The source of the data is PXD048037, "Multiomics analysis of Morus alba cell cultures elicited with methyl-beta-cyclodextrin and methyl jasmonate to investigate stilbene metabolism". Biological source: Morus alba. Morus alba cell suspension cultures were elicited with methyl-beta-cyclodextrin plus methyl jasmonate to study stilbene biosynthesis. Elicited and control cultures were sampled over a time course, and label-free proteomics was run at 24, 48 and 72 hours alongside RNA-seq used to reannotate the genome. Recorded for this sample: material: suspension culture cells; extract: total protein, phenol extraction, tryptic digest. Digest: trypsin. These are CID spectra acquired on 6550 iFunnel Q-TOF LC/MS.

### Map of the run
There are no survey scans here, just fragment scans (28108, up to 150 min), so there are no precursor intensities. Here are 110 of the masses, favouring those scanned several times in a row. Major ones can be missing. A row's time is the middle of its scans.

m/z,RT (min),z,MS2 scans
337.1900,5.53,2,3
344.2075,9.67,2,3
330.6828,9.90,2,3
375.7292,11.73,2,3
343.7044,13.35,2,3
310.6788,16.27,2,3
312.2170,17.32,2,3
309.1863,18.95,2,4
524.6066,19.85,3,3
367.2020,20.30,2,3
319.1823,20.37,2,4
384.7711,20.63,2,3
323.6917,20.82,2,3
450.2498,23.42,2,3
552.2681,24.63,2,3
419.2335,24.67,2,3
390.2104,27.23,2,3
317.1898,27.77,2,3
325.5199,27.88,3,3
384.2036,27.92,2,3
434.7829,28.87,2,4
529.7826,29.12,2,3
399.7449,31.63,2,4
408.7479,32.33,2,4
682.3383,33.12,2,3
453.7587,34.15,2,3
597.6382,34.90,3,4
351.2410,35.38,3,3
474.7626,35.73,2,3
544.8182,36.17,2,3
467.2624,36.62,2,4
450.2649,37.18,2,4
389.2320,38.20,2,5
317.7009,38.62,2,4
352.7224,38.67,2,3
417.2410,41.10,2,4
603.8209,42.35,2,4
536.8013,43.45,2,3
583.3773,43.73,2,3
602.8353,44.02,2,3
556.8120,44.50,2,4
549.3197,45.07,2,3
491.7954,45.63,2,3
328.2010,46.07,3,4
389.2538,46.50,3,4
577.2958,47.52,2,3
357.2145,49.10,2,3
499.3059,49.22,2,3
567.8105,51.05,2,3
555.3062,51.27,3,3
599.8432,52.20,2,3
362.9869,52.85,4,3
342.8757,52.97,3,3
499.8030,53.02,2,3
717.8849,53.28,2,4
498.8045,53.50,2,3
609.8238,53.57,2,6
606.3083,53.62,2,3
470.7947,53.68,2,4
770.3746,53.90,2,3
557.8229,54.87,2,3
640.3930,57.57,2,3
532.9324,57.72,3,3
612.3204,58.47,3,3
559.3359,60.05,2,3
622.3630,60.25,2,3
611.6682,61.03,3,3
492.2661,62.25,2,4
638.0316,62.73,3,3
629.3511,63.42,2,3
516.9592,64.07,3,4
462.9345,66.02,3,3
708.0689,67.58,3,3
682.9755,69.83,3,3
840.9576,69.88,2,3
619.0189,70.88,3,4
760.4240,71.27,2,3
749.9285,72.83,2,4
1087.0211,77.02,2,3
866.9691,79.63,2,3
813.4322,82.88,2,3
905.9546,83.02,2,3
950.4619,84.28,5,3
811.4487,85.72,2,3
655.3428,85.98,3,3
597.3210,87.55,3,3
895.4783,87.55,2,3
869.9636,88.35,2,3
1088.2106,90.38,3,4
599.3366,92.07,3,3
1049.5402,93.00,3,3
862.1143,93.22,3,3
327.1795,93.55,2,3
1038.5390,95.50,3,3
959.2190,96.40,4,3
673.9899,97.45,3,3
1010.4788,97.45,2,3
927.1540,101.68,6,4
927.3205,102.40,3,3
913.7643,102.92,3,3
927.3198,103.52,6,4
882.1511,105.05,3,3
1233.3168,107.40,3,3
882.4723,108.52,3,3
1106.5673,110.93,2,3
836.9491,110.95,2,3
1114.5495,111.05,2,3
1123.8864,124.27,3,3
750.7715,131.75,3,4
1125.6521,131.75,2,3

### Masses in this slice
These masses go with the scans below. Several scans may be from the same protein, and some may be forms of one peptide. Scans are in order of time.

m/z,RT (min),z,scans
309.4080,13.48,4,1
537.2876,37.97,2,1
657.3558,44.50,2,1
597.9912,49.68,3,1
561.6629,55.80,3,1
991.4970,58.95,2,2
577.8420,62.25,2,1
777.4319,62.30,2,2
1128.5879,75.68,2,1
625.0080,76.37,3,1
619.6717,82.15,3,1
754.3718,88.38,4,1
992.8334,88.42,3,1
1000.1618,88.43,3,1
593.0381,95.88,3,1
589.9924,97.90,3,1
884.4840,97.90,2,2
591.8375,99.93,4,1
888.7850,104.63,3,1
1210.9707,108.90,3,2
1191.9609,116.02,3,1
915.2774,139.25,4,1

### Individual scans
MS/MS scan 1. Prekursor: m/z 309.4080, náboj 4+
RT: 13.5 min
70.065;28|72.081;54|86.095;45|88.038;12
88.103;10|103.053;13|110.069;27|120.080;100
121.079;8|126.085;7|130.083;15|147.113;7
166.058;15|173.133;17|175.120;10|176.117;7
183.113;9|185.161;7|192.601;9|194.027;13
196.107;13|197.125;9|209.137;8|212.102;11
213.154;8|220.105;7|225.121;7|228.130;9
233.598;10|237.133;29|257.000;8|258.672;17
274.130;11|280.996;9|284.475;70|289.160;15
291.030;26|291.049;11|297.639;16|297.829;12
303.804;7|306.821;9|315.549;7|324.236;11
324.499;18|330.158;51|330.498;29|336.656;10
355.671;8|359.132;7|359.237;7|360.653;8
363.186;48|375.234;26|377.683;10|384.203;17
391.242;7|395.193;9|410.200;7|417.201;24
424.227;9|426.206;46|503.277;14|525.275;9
Top hit: FVHPNDHVNR
Confidence in the match: 99%
Other contenders: n/a
Fragment assignments:
70.065	immonium P
72.081	immonium V
88.038	immonium D
110.069	immonium H
120.080	immonium F
175.120	y(1)
212.102	internal PN
237.133	internal VH
284.475	y(7)^3
289.160	y(2)
330.158	y(8)^3
355.671	b(6)^2
363.186	y(9)^3
377.683	y(6)^2
384.203	b(3)
417.201	y(7)-18^2
426.206	y(7)^2

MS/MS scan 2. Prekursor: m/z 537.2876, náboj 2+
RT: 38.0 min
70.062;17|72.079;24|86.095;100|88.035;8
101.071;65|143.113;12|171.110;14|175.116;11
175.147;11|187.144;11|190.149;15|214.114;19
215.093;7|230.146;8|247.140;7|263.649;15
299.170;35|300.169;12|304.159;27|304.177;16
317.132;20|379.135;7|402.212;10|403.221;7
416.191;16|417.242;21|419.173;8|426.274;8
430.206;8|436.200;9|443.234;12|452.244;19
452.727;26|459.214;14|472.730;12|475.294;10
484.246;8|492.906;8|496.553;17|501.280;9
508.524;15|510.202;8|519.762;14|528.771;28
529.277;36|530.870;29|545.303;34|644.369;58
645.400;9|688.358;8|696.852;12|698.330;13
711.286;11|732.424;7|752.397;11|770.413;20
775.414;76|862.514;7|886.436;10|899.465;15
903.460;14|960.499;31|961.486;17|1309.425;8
Top hit: IGQMVQIER
Confidence in the match: 90%
Other contenders: n/a
Fragment assignments:
72.079	immonium V
86.095	immonium L/I
101.071	immonium Q
171.110	b(2)
175.116	y(1)
299.170	b(3)
304.159	y(2)
402.212	a(4)
416.191	internal GQMV
417.242	y(3)
430.206	b(4)
443.234	y(7)-18^2
452.244	y(7)^2
501.280	a(5)
528.771	p-17^2
529.277	b(5)
545.303	y(4)
644.369	y(5)
752.397	b(7)-18
770.413	b(7)
775.414	y(6)
886.436	y(7)-17
899.465	b(8)
903.460	y(7)
960.499	y(8)

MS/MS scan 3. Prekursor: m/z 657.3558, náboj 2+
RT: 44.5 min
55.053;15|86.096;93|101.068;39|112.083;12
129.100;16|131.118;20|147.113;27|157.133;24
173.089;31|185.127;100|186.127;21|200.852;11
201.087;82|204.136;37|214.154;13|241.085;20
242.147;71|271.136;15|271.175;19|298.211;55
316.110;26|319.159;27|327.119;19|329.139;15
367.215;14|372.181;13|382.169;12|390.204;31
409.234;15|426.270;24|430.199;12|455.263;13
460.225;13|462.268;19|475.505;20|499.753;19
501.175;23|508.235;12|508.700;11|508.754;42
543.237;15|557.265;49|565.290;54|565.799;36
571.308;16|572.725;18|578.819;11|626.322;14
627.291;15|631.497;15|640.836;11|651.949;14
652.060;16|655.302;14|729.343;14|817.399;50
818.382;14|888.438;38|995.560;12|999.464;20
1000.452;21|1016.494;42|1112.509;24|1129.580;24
Top hit: AIIQAAQEVADGK
Confidence in the match: 99%
Other contenders: n/a
Fragment assignments:
86.096	immonium L/I
129.100	y(1)-18
147.113	y(1)
157.133	a(2)
185.127	b(2)
204.136	y(2)
214.154	internal IQ-28
242.147	internal IQ
271.136	internal QAA
298.211	b(3)
319.159	y(3)
372.181	y(4)-18
390.204	y(4)
426.270	b(4)
499.753	y(10)-18^2
508.754	y(10)^2
565.290	y(11)^2
729.343	y(7)-17
817.399	y(8)
888.438	y(9)
995.560	b(10)
999.464	y(10)-17
1016.494	y(10)
1129.580	y(11)

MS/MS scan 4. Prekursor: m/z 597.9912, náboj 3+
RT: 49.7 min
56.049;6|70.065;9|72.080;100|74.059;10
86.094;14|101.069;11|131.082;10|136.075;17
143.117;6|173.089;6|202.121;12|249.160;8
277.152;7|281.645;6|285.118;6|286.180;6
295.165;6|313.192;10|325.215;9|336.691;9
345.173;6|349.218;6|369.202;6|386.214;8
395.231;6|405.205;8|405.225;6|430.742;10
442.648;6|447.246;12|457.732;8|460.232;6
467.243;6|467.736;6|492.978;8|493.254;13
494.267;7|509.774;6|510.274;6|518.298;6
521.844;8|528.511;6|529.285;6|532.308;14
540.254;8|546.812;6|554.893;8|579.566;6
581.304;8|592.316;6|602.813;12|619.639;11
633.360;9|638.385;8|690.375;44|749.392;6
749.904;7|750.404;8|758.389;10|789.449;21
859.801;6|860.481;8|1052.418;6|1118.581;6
Top hit: LYQLAQGGTAVGTGLNTK
Confidence in the match: 99%
Other contenders: n/a
Fragment assignments:
72.080	immonium V
74.059	y(1)^2
86.094	immonium L/I
136.075	immonium Y
173.089	y(3)-17^2
249.160	a(2)
277.152	b(2)
336.691	y(7)-18^2
345.173	y(3)-17
386.214	y(8)-18^2
395.231	y(8)^2
405.205	b(3)
430.742	y(9)^2
509.774	y(11)^2
510.274	y(11)^2 13C
518.298	b(4)
529.285	y(12)-18^2
532.308	y(5)
592.316	p-17^3
633.360	y(6)
690.375	y(7)
749.392	y(16)-18^2
749.904	y(16)-17^2
750.404	y(16)-17^2 13C
789.449	y(8)
860.481	y(9)

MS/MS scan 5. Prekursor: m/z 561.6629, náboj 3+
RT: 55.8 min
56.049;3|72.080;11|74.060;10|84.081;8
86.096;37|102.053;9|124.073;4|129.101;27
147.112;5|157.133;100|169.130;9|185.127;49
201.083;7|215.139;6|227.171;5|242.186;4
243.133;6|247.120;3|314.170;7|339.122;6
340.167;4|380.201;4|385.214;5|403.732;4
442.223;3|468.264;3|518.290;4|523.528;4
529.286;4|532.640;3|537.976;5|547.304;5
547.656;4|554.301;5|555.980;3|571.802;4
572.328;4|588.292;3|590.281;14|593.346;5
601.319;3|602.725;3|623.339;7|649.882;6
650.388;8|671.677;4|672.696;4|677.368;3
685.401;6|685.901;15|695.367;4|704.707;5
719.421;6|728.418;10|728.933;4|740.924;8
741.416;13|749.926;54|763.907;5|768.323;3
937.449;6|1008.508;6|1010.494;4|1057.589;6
Top hit: ALEALKPELK(carb)ASIEK
Confidence in the match: 80%
Other contenders: n/a
Fragment assignments:
74.060	y(1)^2
84.081	immonium K-17
86.096	immonium L/I
129.101	y(1)-18
147.112	y(1)
157.133	a(2)
185.127	b(2)
215.139	internal LE-28
242.186	internal LK
243.133	internal LE
314.170	b(3)
385.214	b(4)
537.976	y(14)^3
547.304	y(5)
555.980	p-17^3
593.346	y(10)^2
649.882	y(11)^2
650.388	y(11)^2 13C
685.401	y(12)^2
740.924	y(13)-18^2
741.416	y(13)-17^2
749.926	y(13)^2
1057.589	y(9)

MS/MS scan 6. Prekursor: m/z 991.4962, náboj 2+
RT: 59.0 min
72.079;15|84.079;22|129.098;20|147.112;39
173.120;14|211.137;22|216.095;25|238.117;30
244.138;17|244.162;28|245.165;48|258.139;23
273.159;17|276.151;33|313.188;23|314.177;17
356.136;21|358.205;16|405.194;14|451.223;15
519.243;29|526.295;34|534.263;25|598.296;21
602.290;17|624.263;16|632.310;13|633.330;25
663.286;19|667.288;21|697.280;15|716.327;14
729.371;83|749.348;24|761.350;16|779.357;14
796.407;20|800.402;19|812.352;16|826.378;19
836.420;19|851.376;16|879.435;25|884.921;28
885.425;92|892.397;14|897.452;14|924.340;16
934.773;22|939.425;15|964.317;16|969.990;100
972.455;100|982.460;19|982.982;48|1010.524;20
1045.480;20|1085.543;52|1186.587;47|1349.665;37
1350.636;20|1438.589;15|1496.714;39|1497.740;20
Top hit: no confident match

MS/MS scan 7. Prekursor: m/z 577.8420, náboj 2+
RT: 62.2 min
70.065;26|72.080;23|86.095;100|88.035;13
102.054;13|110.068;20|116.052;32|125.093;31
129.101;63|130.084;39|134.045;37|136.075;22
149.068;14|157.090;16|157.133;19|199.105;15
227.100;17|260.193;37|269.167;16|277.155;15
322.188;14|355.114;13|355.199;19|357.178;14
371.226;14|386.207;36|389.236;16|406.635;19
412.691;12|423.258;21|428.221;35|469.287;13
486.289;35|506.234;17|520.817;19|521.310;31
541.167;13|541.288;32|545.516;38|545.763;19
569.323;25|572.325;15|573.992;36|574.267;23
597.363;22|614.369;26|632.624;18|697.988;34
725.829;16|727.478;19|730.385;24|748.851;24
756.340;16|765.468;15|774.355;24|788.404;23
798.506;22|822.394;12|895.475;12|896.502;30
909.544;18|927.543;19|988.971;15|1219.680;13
Top hit: (carb)-ALEALKPELK
Confidence in the match: 90%
Other contenders: n/a
Fragment assignments:
70.065	immonium P
86.095	immonium L/I
102.054	immonium E
129.101	y(1)-18
130.084	y(1)-17
260.193	y(2)
357.178	b(3)
371.226	y(3)-18
389.236	y(3)
428.221	b(4)
486.289	y(4)
520.817	y(9)^2
541.288	b(5)
569.323	p-17^2
597.363	y(5)-17
727.478	y(6)
798.506	y(7)
895.475	b(8)
909.544	y(8)-18
927.543	y(8)

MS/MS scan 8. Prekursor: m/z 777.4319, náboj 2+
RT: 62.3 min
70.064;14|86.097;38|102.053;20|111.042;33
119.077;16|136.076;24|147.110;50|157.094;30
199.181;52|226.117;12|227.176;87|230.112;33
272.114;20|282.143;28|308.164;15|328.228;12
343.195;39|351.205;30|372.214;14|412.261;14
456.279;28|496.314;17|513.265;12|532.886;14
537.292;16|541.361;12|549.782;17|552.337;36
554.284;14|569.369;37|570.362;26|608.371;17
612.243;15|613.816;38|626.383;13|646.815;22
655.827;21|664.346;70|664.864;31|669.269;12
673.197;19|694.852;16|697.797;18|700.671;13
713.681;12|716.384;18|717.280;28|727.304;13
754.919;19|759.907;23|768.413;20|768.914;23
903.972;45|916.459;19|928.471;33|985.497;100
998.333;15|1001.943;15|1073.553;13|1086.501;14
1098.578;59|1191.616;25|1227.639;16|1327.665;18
Top hit: unassigned

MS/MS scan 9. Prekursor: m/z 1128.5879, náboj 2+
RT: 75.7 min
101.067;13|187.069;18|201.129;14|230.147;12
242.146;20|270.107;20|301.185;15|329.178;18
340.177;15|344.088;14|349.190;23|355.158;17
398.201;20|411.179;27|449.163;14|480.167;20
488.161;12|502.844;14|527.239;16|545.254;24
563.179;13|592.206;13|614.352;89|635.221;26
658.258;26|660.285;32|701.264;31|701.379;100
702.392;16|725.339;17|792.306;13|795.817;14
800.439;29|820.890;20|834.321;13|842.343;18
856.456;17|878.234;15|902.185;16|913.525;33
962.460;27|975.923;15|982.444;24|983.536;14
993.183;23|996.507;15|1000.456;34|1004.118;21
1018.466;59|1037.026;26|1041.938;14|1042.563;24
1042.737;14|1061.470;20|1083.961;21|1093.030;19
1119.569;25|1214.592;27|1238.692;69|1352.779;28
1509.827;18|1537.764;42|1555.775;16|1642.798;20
Top hit: ALGSSEDSGTLPVELVSPAGELK
Confidence in the match: 99%
Other contenders: n/a
Fragment assignments:
187.069	internal GE
242.146	b(3)
301.185	a(4)
329.178	b(4)
355.158	internal PAGE
398.201	b(5)-18
527.239	b(6)-18
545.254	b(6)
614.352	y(6)
660.285	b(7)
701.379	y(7)
800.439	y(8)
856.456	y(17)^2
913.525	y(9)
1000.456	b(11)-18
1018.466	b(11)
1042.563	y(10)
1119.569	p-18^2
1214.592	b(13)
1238.692	y(12)
1509.827	y(15)
1537.764	b(16)-18
1555.775	b(16)
1642.798	b(17)

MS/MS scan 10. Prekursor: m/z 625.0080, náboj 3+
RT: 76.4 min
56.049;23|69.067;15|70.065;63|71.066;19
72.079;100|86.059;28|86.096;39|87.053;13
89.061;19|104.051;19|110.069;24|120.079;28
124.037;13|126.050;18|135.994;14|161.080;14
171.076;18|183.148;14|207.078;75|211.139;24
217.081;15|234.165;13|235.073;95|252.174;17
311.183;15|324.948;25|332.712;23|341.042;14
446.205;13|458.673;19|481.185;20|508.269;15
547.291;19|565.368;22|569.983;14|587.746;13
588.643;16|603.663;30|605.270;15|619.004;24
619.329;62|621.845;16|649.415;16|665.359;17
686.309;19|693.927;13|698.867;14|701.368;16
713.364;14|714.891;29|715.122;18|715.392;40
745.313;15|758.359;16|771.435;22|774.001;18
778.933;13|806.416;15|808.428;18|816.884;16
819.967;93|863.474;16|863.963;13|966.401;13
Top hit: M(ox)SPLVSALHLYDVANVK
Confidence in the match: 90%
Other contenders: n/a
Fragment assignments:
70.065	immonium P
72.079	immonium V
86.096	immonium L/I
104.051	immonium M
110.069	immonium H
171.076	b(2)-64
207.078	a(2)
235.073	b(2)
603.663	p-64^3
619.004	p-18^3
619.329	p-17^3
621.845	y(11)^2
665.359	y(12)^2
714.891	y(13)^2
715.392	y(13)^2 13C
771.435	y(14)^2
808.428	y(7)
819.967	y(15)^2
863.474	y(16)^2

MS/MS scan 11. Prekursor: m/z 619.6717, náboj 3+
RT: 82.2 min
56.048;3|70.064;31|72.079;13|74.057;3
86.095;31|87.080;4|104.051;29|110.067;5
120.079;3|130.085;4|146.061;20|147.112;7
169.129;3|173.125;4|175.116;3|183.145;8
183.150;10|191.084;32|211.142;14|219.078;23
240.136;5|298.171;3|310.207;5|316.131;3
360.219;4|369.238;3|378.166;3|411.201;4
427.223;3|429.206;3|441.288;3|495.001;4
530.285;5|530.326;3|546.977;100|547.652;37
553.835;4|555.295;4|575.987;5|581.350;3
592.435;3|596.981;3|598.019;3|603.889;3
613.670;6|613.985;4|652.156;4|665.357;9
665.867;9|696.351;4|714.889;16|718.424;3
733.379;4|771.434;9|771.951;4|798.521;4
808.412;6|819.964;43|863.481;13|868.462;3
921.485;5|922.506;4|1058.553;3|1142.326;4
Against scan 10, this peptide measures about 16.01 Da lighter. Shared peaks include scan 10's y(7), y(12)^2, y(13)^2, y(14)^2, y(15)^2 and y(16)^2.
Top hit: MSPLVSALHLYDVANVK
Confidence in the match: 99%
Other contenders: n/a
Fragment assignments:
70.064	immonium P
72.079	immonium V
86.095	immonium L/I
104.051	immonium M
130.085	y(1)-17
147.112	y(1)
191.084	a(2)
211.142	internal PL
219.078	b(2)
298.171	internal SPL
316.131	b(3)
360.219	y(3)
378.166	internal YDV
411.201	b(4)-18
429.206	b(4)
530.326	y(5)
546.977	y(15)^3
575.987	y(16)^3
613.670	p-18^3
613.985	p-17^3
665.357	y(12)^2
714.889	y(13)^2
771.434	y(14)^2
808.412	y(7)
819.964	y(15)^2
863.481	y(16)^2
921.485	y(8)
1058.553	y(9)

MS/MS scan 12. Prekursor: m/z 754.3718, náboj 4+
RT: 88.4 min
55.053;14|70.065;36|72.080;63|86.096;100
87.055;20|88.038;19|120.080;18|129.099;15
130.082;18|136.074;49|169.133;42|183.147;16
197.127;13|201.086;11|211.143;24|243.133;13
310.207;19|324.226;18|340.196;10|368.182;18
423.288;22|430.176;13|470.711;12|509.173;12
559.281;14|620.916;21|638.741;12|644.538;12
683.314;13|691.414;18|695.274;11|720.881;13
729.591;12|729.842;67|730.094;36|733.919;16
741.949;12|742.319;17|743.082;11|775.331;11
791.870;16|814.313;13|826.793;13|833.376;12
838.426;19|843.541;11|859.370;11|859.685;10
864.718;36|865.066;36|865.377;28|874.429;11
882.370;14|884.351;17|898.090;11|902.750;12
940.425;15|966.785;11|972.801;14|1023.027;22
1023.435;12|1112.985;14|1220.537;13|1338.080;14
Top hit: VPILPGNVYAINDALSAEGAADDYETGLK with a potassium ion in place of a proton (+37.956 Da) (unlocalised)
Confidence in the match: 40%
Other contenders: n/a
Fragment assignments:
70.065	immonium P
72.080	immonium V
86.096	immonium L/I
87.055	immonium N
88.038	immonium D
136.074	immonium Y
169.133	a(2)
197.127	b(2)
310.207	b(3)
324.226	internal PIL
470.711	y(8)^2
691.414	b(7)
882.370	y(17)^2
940.425	y(8)
1112.985	y(21)^2

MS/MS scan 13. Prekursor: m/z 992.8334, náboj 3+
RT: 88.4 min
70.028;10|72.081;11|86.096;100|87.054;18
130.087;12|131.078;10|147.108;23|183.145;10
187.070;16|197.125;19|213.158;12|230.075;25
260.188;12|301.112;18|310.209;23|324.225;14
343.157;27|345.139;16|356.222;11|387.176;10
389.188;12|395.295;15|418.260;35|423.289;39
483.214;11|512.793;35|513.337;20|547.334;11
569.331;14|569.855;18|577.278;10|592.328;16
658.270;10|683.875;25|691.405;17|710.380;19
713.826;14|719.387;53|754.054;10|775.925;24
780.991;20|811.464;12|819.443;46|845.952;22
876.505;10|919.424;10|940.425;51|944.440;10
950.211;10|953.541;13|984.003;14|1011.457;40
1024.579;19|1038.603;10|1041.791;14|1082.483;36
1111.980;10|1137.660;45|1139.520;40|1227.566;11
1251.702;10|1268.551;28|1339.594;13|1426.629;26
Top hit: VPILPGNVYAINDALSAEGAADDYETGLK
Confidence in the match: 95%
Other contenders: n/a
Fragment assignments:
72.081	immonium V
86.096	immonium L/I
87.054	immonium N
130.087	y(1)-17
187.070	internal DA
197.125	b(2)
230.075	internal ND
301.112	internal NDA
310.209	b(3)
324.225	internal PIL
343.157	internal IND
345.139	internal SAEG
418.260	y(4)
423.289	b(4)
691.405	b(7)
710.380	y(6)
713.826	y(14)^2
940.425	y(8)
953.541	b(9)
1011.457	y(9)
1024.579	b(10)
1082.483	y(10)
1137.660	b(11)
1139.520	y(11)
1251.702	b(12)
1268.551	y(12)
1339.594	y(13)
1426.629	y(14)

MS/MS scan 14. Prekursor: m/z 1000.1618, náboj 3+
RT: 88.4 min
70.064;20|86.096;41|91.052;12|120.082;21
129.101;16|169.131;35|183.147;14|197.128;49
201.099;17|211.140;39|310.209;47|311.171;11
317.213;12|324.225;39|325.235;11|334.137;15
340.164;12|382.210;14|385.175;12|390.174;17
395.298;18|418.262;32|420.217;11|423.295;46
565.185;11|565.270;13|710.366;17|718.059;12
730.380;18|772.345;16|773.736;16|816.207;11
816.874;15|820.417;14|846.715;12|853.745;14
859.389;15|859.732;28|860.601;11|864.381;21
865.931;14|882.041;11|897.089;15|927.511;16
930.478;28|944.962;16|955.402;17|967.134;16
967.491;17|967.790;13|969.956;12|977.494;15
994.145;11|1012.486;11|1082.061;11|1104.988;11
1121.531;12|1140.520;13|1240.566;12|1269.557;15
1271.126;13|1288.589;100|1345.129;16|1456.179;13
Top hit: VPILPGNVYAINDALSAEGAADDYETGLK and a sodium ion in place of a proton (+21.982 Da), position not fixed by the fragments
Confidence in the match: 40%
Other contenders: n/a
Fragment assignments:
70.064	immonium P
86.096	immonium L/I
129.101	y(1)-18
169.131	a(2)
197.128	b(2)
310.209	b(3)
317.213	y(3)
324.225	internal PIL
395.298	a(4)
418.262	y(4)
423.295	b(4)
710.366	y(6)
897.089	y(26)^3
967.134	y(28)^3
994.145	p-18^3
1104.988	y(21)^2
1121.531	y(11)-18
1288.589	y(25)^2
1345.129	y(26)^2

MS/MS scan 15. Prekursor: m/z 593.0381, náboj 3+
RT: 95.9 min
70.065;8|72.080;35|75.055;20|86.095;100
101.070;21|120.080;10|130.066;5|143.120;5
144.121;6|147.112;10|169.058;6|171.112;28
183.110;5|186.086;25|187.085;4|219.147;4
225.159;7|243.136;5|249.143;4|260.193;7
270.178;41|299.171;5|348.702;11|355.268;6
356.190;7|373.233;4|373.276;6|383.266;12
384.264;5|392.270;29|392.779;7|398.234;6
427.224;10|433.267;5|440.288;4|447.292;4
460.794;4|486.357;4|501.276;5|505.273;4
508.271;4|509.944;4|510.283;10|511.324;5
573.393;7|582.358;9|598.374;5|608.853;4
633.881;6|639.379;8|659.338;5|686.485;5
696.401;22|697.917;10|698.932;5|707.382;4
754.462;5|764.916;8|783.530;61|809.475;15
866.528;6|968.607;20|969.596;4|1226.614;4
Top hit: VAVLGAAGGIGQPLSLLIK
Confidence in the match: 99%
Other contenders: n/a
Fragment assignments:
70.065	immonium P
72.080	immonium V
86.095	immonium L/I
101.070	immonium Q
143.120	a(2)
147.112	y(1)
171.112	b(2)
186.086	internal GQ
260.193	y(2)
270.178	b(3)
299.171	internal IGQ
355.268	y(3)-18
356.190	internal GIGQ
373.276	y(3)
383.266	b(4)
392.270	y(7)^2
440.288	b(5)
447.292	y(8)-18^2
486.357	y(4)
511.324	b(6)
573.393	y(5)
582.358	b(7)
598.374	y(12)^2
633.881	y(13)^2
639.379	b(8)
686.485	y(6)
696.401	b(9)
697.917	y(15)^2
754.462	y(16)^2
783.530	y(7)
809.475	b(10)
968.607	y(9)

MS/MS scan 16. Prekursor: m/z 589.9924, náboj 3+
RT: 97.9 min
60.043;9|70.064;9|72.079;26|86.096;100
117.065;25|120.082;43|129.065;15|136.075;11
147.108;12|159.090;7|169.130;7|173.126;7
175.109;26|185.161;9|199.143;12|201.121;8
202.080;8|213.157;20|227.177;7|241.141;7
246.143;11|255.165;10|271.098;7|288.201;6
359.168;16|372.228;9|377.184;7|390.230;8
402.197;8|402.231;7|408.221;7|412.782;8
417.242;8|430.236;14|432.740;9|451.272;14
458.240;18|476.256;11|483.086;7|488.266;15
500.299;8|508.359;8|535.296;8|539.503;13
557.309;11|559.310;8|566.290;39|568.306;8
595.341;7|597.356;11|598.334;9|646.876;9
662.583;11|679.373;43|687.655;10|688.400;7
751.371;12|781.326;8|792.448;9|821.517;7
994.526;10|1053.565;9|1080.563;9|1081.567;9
Top hit: GAFTVVLSGGSLIDYLR
Confidence in the match: 99%
Other contenders: n/a
Fragment assignments:
60.043	immonium S
72.079	immonium V
86.096	immonium L/I
120.082	immonium F
129.065	b(2)
136.075	immonium Y
173.126	internal TV-28
199.143	internal VV
201.121	internal TV
202.080	internal SGG
213.157	internal VL
288.201	y(2)
359.168	b(4)-18
377.184	b(4)
451.272	y(3)
458.240	b(5)-18
476.256	b(5)
488.266	y(9)-18^2
557.309	b(6)-18
566.290	y(4)
646.876	y(12)^2
679.373	y(5)
688.400	b(7)
792.448	y(6)
1080.563	y(10)
1081.567	y(10) 13C

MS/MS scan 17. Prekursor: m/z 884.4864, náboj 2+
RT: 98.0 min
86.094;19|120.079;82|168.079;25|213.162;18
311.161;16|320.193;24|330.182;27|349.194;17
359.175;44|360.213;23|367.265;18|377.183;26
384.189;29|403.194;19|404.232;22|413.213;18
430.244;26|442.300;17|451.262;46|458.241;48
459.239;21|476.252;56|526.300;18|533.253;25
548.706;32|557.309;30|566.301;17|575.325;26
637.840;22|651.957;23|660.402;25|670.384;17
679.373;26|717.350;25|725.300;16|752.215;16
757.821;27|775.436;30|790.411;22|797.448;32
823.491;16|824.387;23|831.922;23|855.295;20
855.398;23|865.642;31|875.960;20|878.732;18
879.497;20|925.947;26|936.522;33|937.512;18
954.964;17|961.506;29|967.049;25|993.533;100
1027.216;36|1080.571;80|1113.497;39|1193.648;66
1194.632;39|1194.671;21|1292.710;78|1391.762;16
The same neutral mass as scan 16, in a different charge state and at about the same time. Shared peaks include that scan's b(4), b(5), y(3), y(4), y(5) and y(10).
Top hit: GAFTVVLSGGSLIDYLR
Confidence in the match: 99%
Other contenders: n/a
Fragment assignments:
86.094	immonium L/I
120.079	immonium F
213.162	internal VL
359.175	b(4)-18
377.183	b(4)
451.262	y(3)
458.241	b(5)-18
476.252	b(5)
557.309	b(6)-18
566.301	y(4)
575.325	b(6)
670.384	b(7)-18
679.373	y(5)
775.436	b(8)
875.960	p-17^2
879.497	y(7)
936.522	y(8)
993.533	y(9)
1080.571	y(10)
1193.648	y(11)
1292.710	y(12)
1391.762	y(13)

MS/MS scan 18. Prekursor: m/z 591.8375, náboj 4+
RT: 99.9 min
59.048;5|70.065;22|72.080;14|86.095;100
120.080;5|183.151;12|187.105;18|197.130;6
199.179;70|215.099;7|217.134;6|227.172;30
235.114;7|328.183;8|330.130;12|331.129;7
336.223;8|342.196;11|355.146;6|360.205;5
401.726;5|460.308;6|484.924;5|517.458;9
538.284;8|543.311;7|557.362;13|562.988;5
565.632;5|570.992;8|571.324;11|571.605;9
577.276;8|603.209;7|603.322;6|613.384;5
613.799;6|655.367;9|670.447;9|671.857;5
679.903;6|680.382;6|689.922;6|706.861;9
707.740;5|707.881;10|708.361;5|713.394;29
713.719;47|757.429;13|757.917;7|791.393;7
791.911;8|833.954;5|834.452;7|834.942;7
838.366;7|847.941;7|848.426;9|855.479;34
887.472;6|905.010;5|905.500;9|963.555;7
Top hit: unknown

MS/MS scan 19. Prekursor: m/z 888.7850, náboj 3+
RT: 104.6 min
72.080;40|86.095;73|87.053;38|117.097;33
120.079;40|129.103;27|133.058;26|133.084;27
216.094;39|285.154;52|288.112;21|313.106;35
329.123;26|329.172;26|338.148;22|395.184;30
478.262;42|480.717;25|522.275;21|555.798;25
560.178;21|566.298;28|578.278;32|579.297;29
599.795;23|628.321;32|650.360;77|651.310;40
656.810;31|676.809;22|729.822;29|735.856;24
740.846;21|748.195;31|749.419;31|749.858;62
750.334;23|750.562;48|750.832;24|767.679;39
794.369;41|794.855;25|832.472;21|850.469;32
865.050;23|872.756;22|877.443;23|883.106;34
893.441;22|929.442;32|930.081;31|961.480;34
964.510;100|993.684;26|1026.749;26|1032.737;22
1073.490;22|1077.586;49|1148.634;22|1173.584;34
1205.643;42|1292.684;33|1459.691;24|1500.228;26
Top hit: FEALAAHDAFVEASGALNTVATSLMK
Confidence in the match: 90%
Other contenders: n/a
Fragment assignments:
72.080	immonium V
86.095	immonium L/I
120.079	immonium F
129.103	y(1)-18
478.262	y(4)
566.298	y(11)-17^2
650.360	y(6)
651.310	b(12)^2
749.419	y(7)
749.858	b(15)-18^2
794.369	b(16)^2
832.472	y(8)-18
850.469	y(8)
883.106	p-17^3
964.510	y(9)
1073.490	b(10)
1077.586	y(10)
1148.634	y(11)
1205.643	y(12)
1292.684	y(13)
1459.691	b(14)

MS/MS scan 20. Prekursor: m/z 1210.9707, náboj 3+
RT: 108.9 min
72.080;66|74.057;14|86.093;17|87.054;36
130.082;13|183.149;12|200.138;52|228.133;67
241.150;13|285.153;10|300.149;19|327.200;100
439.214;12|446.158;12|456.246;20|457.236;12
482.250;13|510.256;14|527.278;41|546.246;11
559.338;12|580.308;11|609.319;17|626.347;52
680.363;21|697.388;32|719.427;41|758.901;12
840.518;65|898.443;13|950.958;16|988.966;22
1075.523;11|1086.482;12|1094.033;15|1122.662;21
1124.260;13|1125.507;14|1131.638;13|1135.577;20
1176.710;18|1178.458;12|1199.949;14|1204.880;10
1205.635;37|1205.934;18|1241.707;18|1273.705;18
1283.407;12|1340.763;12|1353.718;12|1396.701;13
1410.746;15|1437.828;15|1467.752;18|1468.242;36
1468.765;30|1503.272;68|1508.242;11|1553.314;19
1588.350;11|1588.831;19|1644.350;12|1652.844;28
Top hit: NLVEAVADNC(cam)PDAFIHIISNPVNSTVPIAAEVLK
Confidence in the match: 90%
Other contenders: n/a
Fragment assignments:
72.080	immonium V
86.093	immonium L/I
87.054	a(1)
200.138	a(2)
228.133	b(2)
327.200	b(3)
439.214	b(4)-17
456.246	b(4)
510.256	b(5)-17
527.278	b(5)
559.338	y(5)
609.319	b(6)-17
626.347	b(6)
680.363	b(7)-17
697.388	b(7)
719.427	y(14)^2
840.518	y(8)
1086.482	b(10)
1122.662	y(21)-18^2
1131.638	y(21)^2
1241.707	y(12)
1340.763	y(13)
1437.828	y(14)
1467.752	y(27)^2
1468.242	y(27)^2 13C
1503.272	y(28)^2
1588.350	y(30)^2
1644.350	y(31)-17^2
1652.844	y(31)^2

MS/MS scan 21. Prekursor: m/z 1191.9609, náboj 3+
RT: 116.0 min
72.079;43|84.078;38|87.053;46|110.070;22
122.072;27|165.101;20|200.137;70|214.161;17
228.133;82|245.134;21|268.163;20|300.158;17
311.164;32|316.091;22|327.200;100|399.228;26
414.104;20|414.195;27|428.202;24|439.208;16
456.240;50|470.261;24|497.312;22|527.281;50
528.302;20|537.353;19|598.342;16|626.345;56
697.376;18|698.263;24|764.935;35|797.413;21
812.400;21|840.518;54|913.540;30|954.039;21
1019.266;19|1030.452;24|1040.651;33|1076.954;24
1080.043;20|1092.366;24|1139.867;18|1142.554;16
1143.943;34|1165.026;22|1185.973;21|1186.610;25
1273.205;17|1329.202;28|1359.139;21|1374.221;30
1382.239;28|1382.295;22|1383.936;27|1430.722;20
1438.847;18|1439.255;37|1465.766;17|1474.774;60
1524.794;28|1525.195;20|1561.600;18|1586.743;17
Against scan 20, this peptide measures about 57.03 Da lighter. Recurring here: scan 20's b(2), b(3), b(4), b(5), b(6), b(7) and y(8). Moved by the same mass, divided by the ion's charge: scan 20's y(27)^2 to 1439.255, y(28)^2 to 1474.774.
Top hit: NLVEAVADNCPDAFIHIISNPVNSTVPIAAEVLK
Confidence in the match: 90%
Other contenders: n/a
Fragment assignments:
72.079	immonium V
110.070	immonium H
200.137	a(2)
228.133	b(2)
327.200	b(3)
456.240	b(4)
527.281	b(5)
626.345	b(6)
697.376	b(7)
812.400	b(8)
840.518	y(8)
1040.651	y(10)
1185.973	p-18^3
1273.205	y(24)^2
1359.139	b(26)-17^2
1430.722	y(27)-17^2
1439.255	y(27)^2
1465.766	y(28)-18^2
1474.774	y(28)^2

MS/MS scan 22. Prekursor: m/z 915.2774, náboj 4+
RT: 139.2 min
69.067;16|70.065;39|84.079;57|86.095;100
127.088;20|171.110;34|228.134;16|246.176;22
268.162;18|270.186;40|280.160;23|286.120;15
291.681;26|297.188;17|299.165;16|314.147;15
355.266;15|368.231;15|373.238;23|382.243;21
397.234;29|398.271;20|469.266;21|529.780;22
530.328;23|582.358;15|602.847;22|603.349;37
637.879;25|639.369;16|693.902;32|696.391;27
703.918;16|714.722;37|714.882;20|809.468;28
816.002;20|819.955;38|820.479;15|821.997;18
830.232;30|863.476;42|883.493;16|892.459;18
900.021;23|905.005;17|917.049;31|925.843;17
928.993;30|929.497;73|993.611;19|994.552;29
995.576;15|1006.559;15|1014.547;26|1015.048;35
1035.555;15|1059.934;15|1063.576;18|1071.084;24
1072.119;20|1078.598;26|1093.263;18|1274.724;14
Top hit: VAVLGAAGGIGQPLSLLIK(carb)MSPLVSALHLYDVANVK
Confidence in the match: 40%
Other contenders: n/a
Fragment assignments:
70.065	immonium P
84.079	immonium K-17
86.095	immonium L/I
171.110	b(2)
228.134	internal GGI
246.176	y(2)
270.186	b(3)
398.271	internal LIK(carb)
529.780	y(9)^2
530.328	y(5)
582.358	b(7)
639.369	b(8)
696.391	b(9)
714.882	y(13)^2
809.468	b(10)
819.955	y(15)^2
863.476	y(16)^2
928.993	y(17)^2
994.552	b(12)
1014.547	y(18)^2
1015.048	y(18)^2 13C
1071.084	y(19)^2
1274.724	b(15)-17

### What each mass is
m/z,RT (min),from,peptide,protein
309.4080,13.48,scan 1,FVHPNDHVNR,fumarate hydratase (W9RTY2)
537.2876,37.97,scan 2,IGQMVQIER,beta-glucosidase (W9RE06)
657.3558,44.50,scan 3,AIIQAAQEVADGK,fumarate hydratase (W9RTY2)
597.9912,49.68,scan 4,LYQLAQGGTAVGTGLNTK,fumarate hydratase (W9RTY2)
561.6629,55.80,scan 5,ALEALKPELK(carb)ASIEK (uncertain),"Malate dehydrogenase (W9QNR6), if the peptide is right"
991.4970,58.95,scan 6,no label,-
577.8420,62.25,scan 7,(carb)-ALEALKPELK,Malate dehydrogenase (W9QNR6)
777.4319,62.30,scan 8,no label,-
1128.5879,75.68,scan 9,ALGSSEDSGTLPVELVSPAGELK,Probable 6-phosphogluconolactonase (W9QUG6)
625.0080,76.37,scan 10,M(ox)SPLVSALHLYDVANVK,Malate dehydrogenase (W9QNR6)
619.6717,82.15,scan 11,MSPLVSALHLYDVANVK,Malate dehydrogenase (W9QNR6)
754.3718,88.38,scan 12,VPILPGNVYAINDALSAEGAADDYETGLK + a potassium ion in place of a proton (+37.956 Da) (site open) (only a guess),"Probable 6-phosphogluconolactonase (W9QUG6), if the peptide is right"
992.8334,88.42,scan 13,VPILPGNVYAINDALSAEGAADDYETGLK,Probable 6-phosphogluconolactonase (W9QUG6)
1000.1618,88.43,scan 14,"VPILPGNVYAINDALSAEGAADDYETGLK and a sodium ion in place of a proton (+21.982 Da), position not fixed by the fragments (only a guess)","Probable 6-phosphogluconolactonase (W9QUG6), if the peptide is right"
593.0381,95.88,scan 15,VAVLGAAGGIGQPLSLLIK,Malate dehydrogenase (W9QNR6)
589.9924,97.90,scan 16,GAFTVVLSGGSLIDYLR,Probable 6-phosphogluconolactonase (W9QUG6)
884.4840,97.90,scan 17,GAFTVVLSGGSLIDYLR,Probable 6-phosphogluconolactonase (W9QUG6)
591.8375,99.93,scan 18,no label,-
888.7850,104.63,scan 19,FEALAAHDAFVEASGALNTVATSLMK,fumarate hydratase (W9RTY2)
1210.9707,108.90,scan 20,NLVEAVADNC(cam)PDAFIHIISNPVNSTVPIAAEVLK,Malate dehydrogenase (W9QNR6)
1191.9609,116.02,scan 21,NLVEAVADNCPDAFIHIISNPVNSTVPIAAEVLK,Malate dehydrogenase (W9QNR6)
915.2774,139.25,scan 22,VAVLGAAGGIGQPLSLLIK(carb)MSPLVSALHLYDVANVK (only a guess),"Malate dehydrogenase (W9QNR6), if the peptide is right"

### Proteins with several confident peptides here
- Scans 1, 3, 4 and 19: 4 peptides of fumarate hydratase (L484_007482, W9RTY2, Morus notabilis). These scans cover residues 103-115, 157-166, 252-269 and 295-320 of its 494 residues.
- Scans 7, 10, 11, 15, 20 and 21: 4 peptides of Malate dehydrogenase (L484_015952, W9QNR6, Morus notabilis). These scans cover residues 80-115, 176-209 and 370-379 of its 396 residues. Scans 5 and 22 may belong here too.
- Scans 9, 13, 16 and 17: 3 peptides of Probable 6-phosphogluconolactonase (L484_001657, W9QUG6, Morus notabilis). These scans cover residues 108-124, 170-198 and 290-312 of its 323 residues. Scans 12 and 14 may belong here too.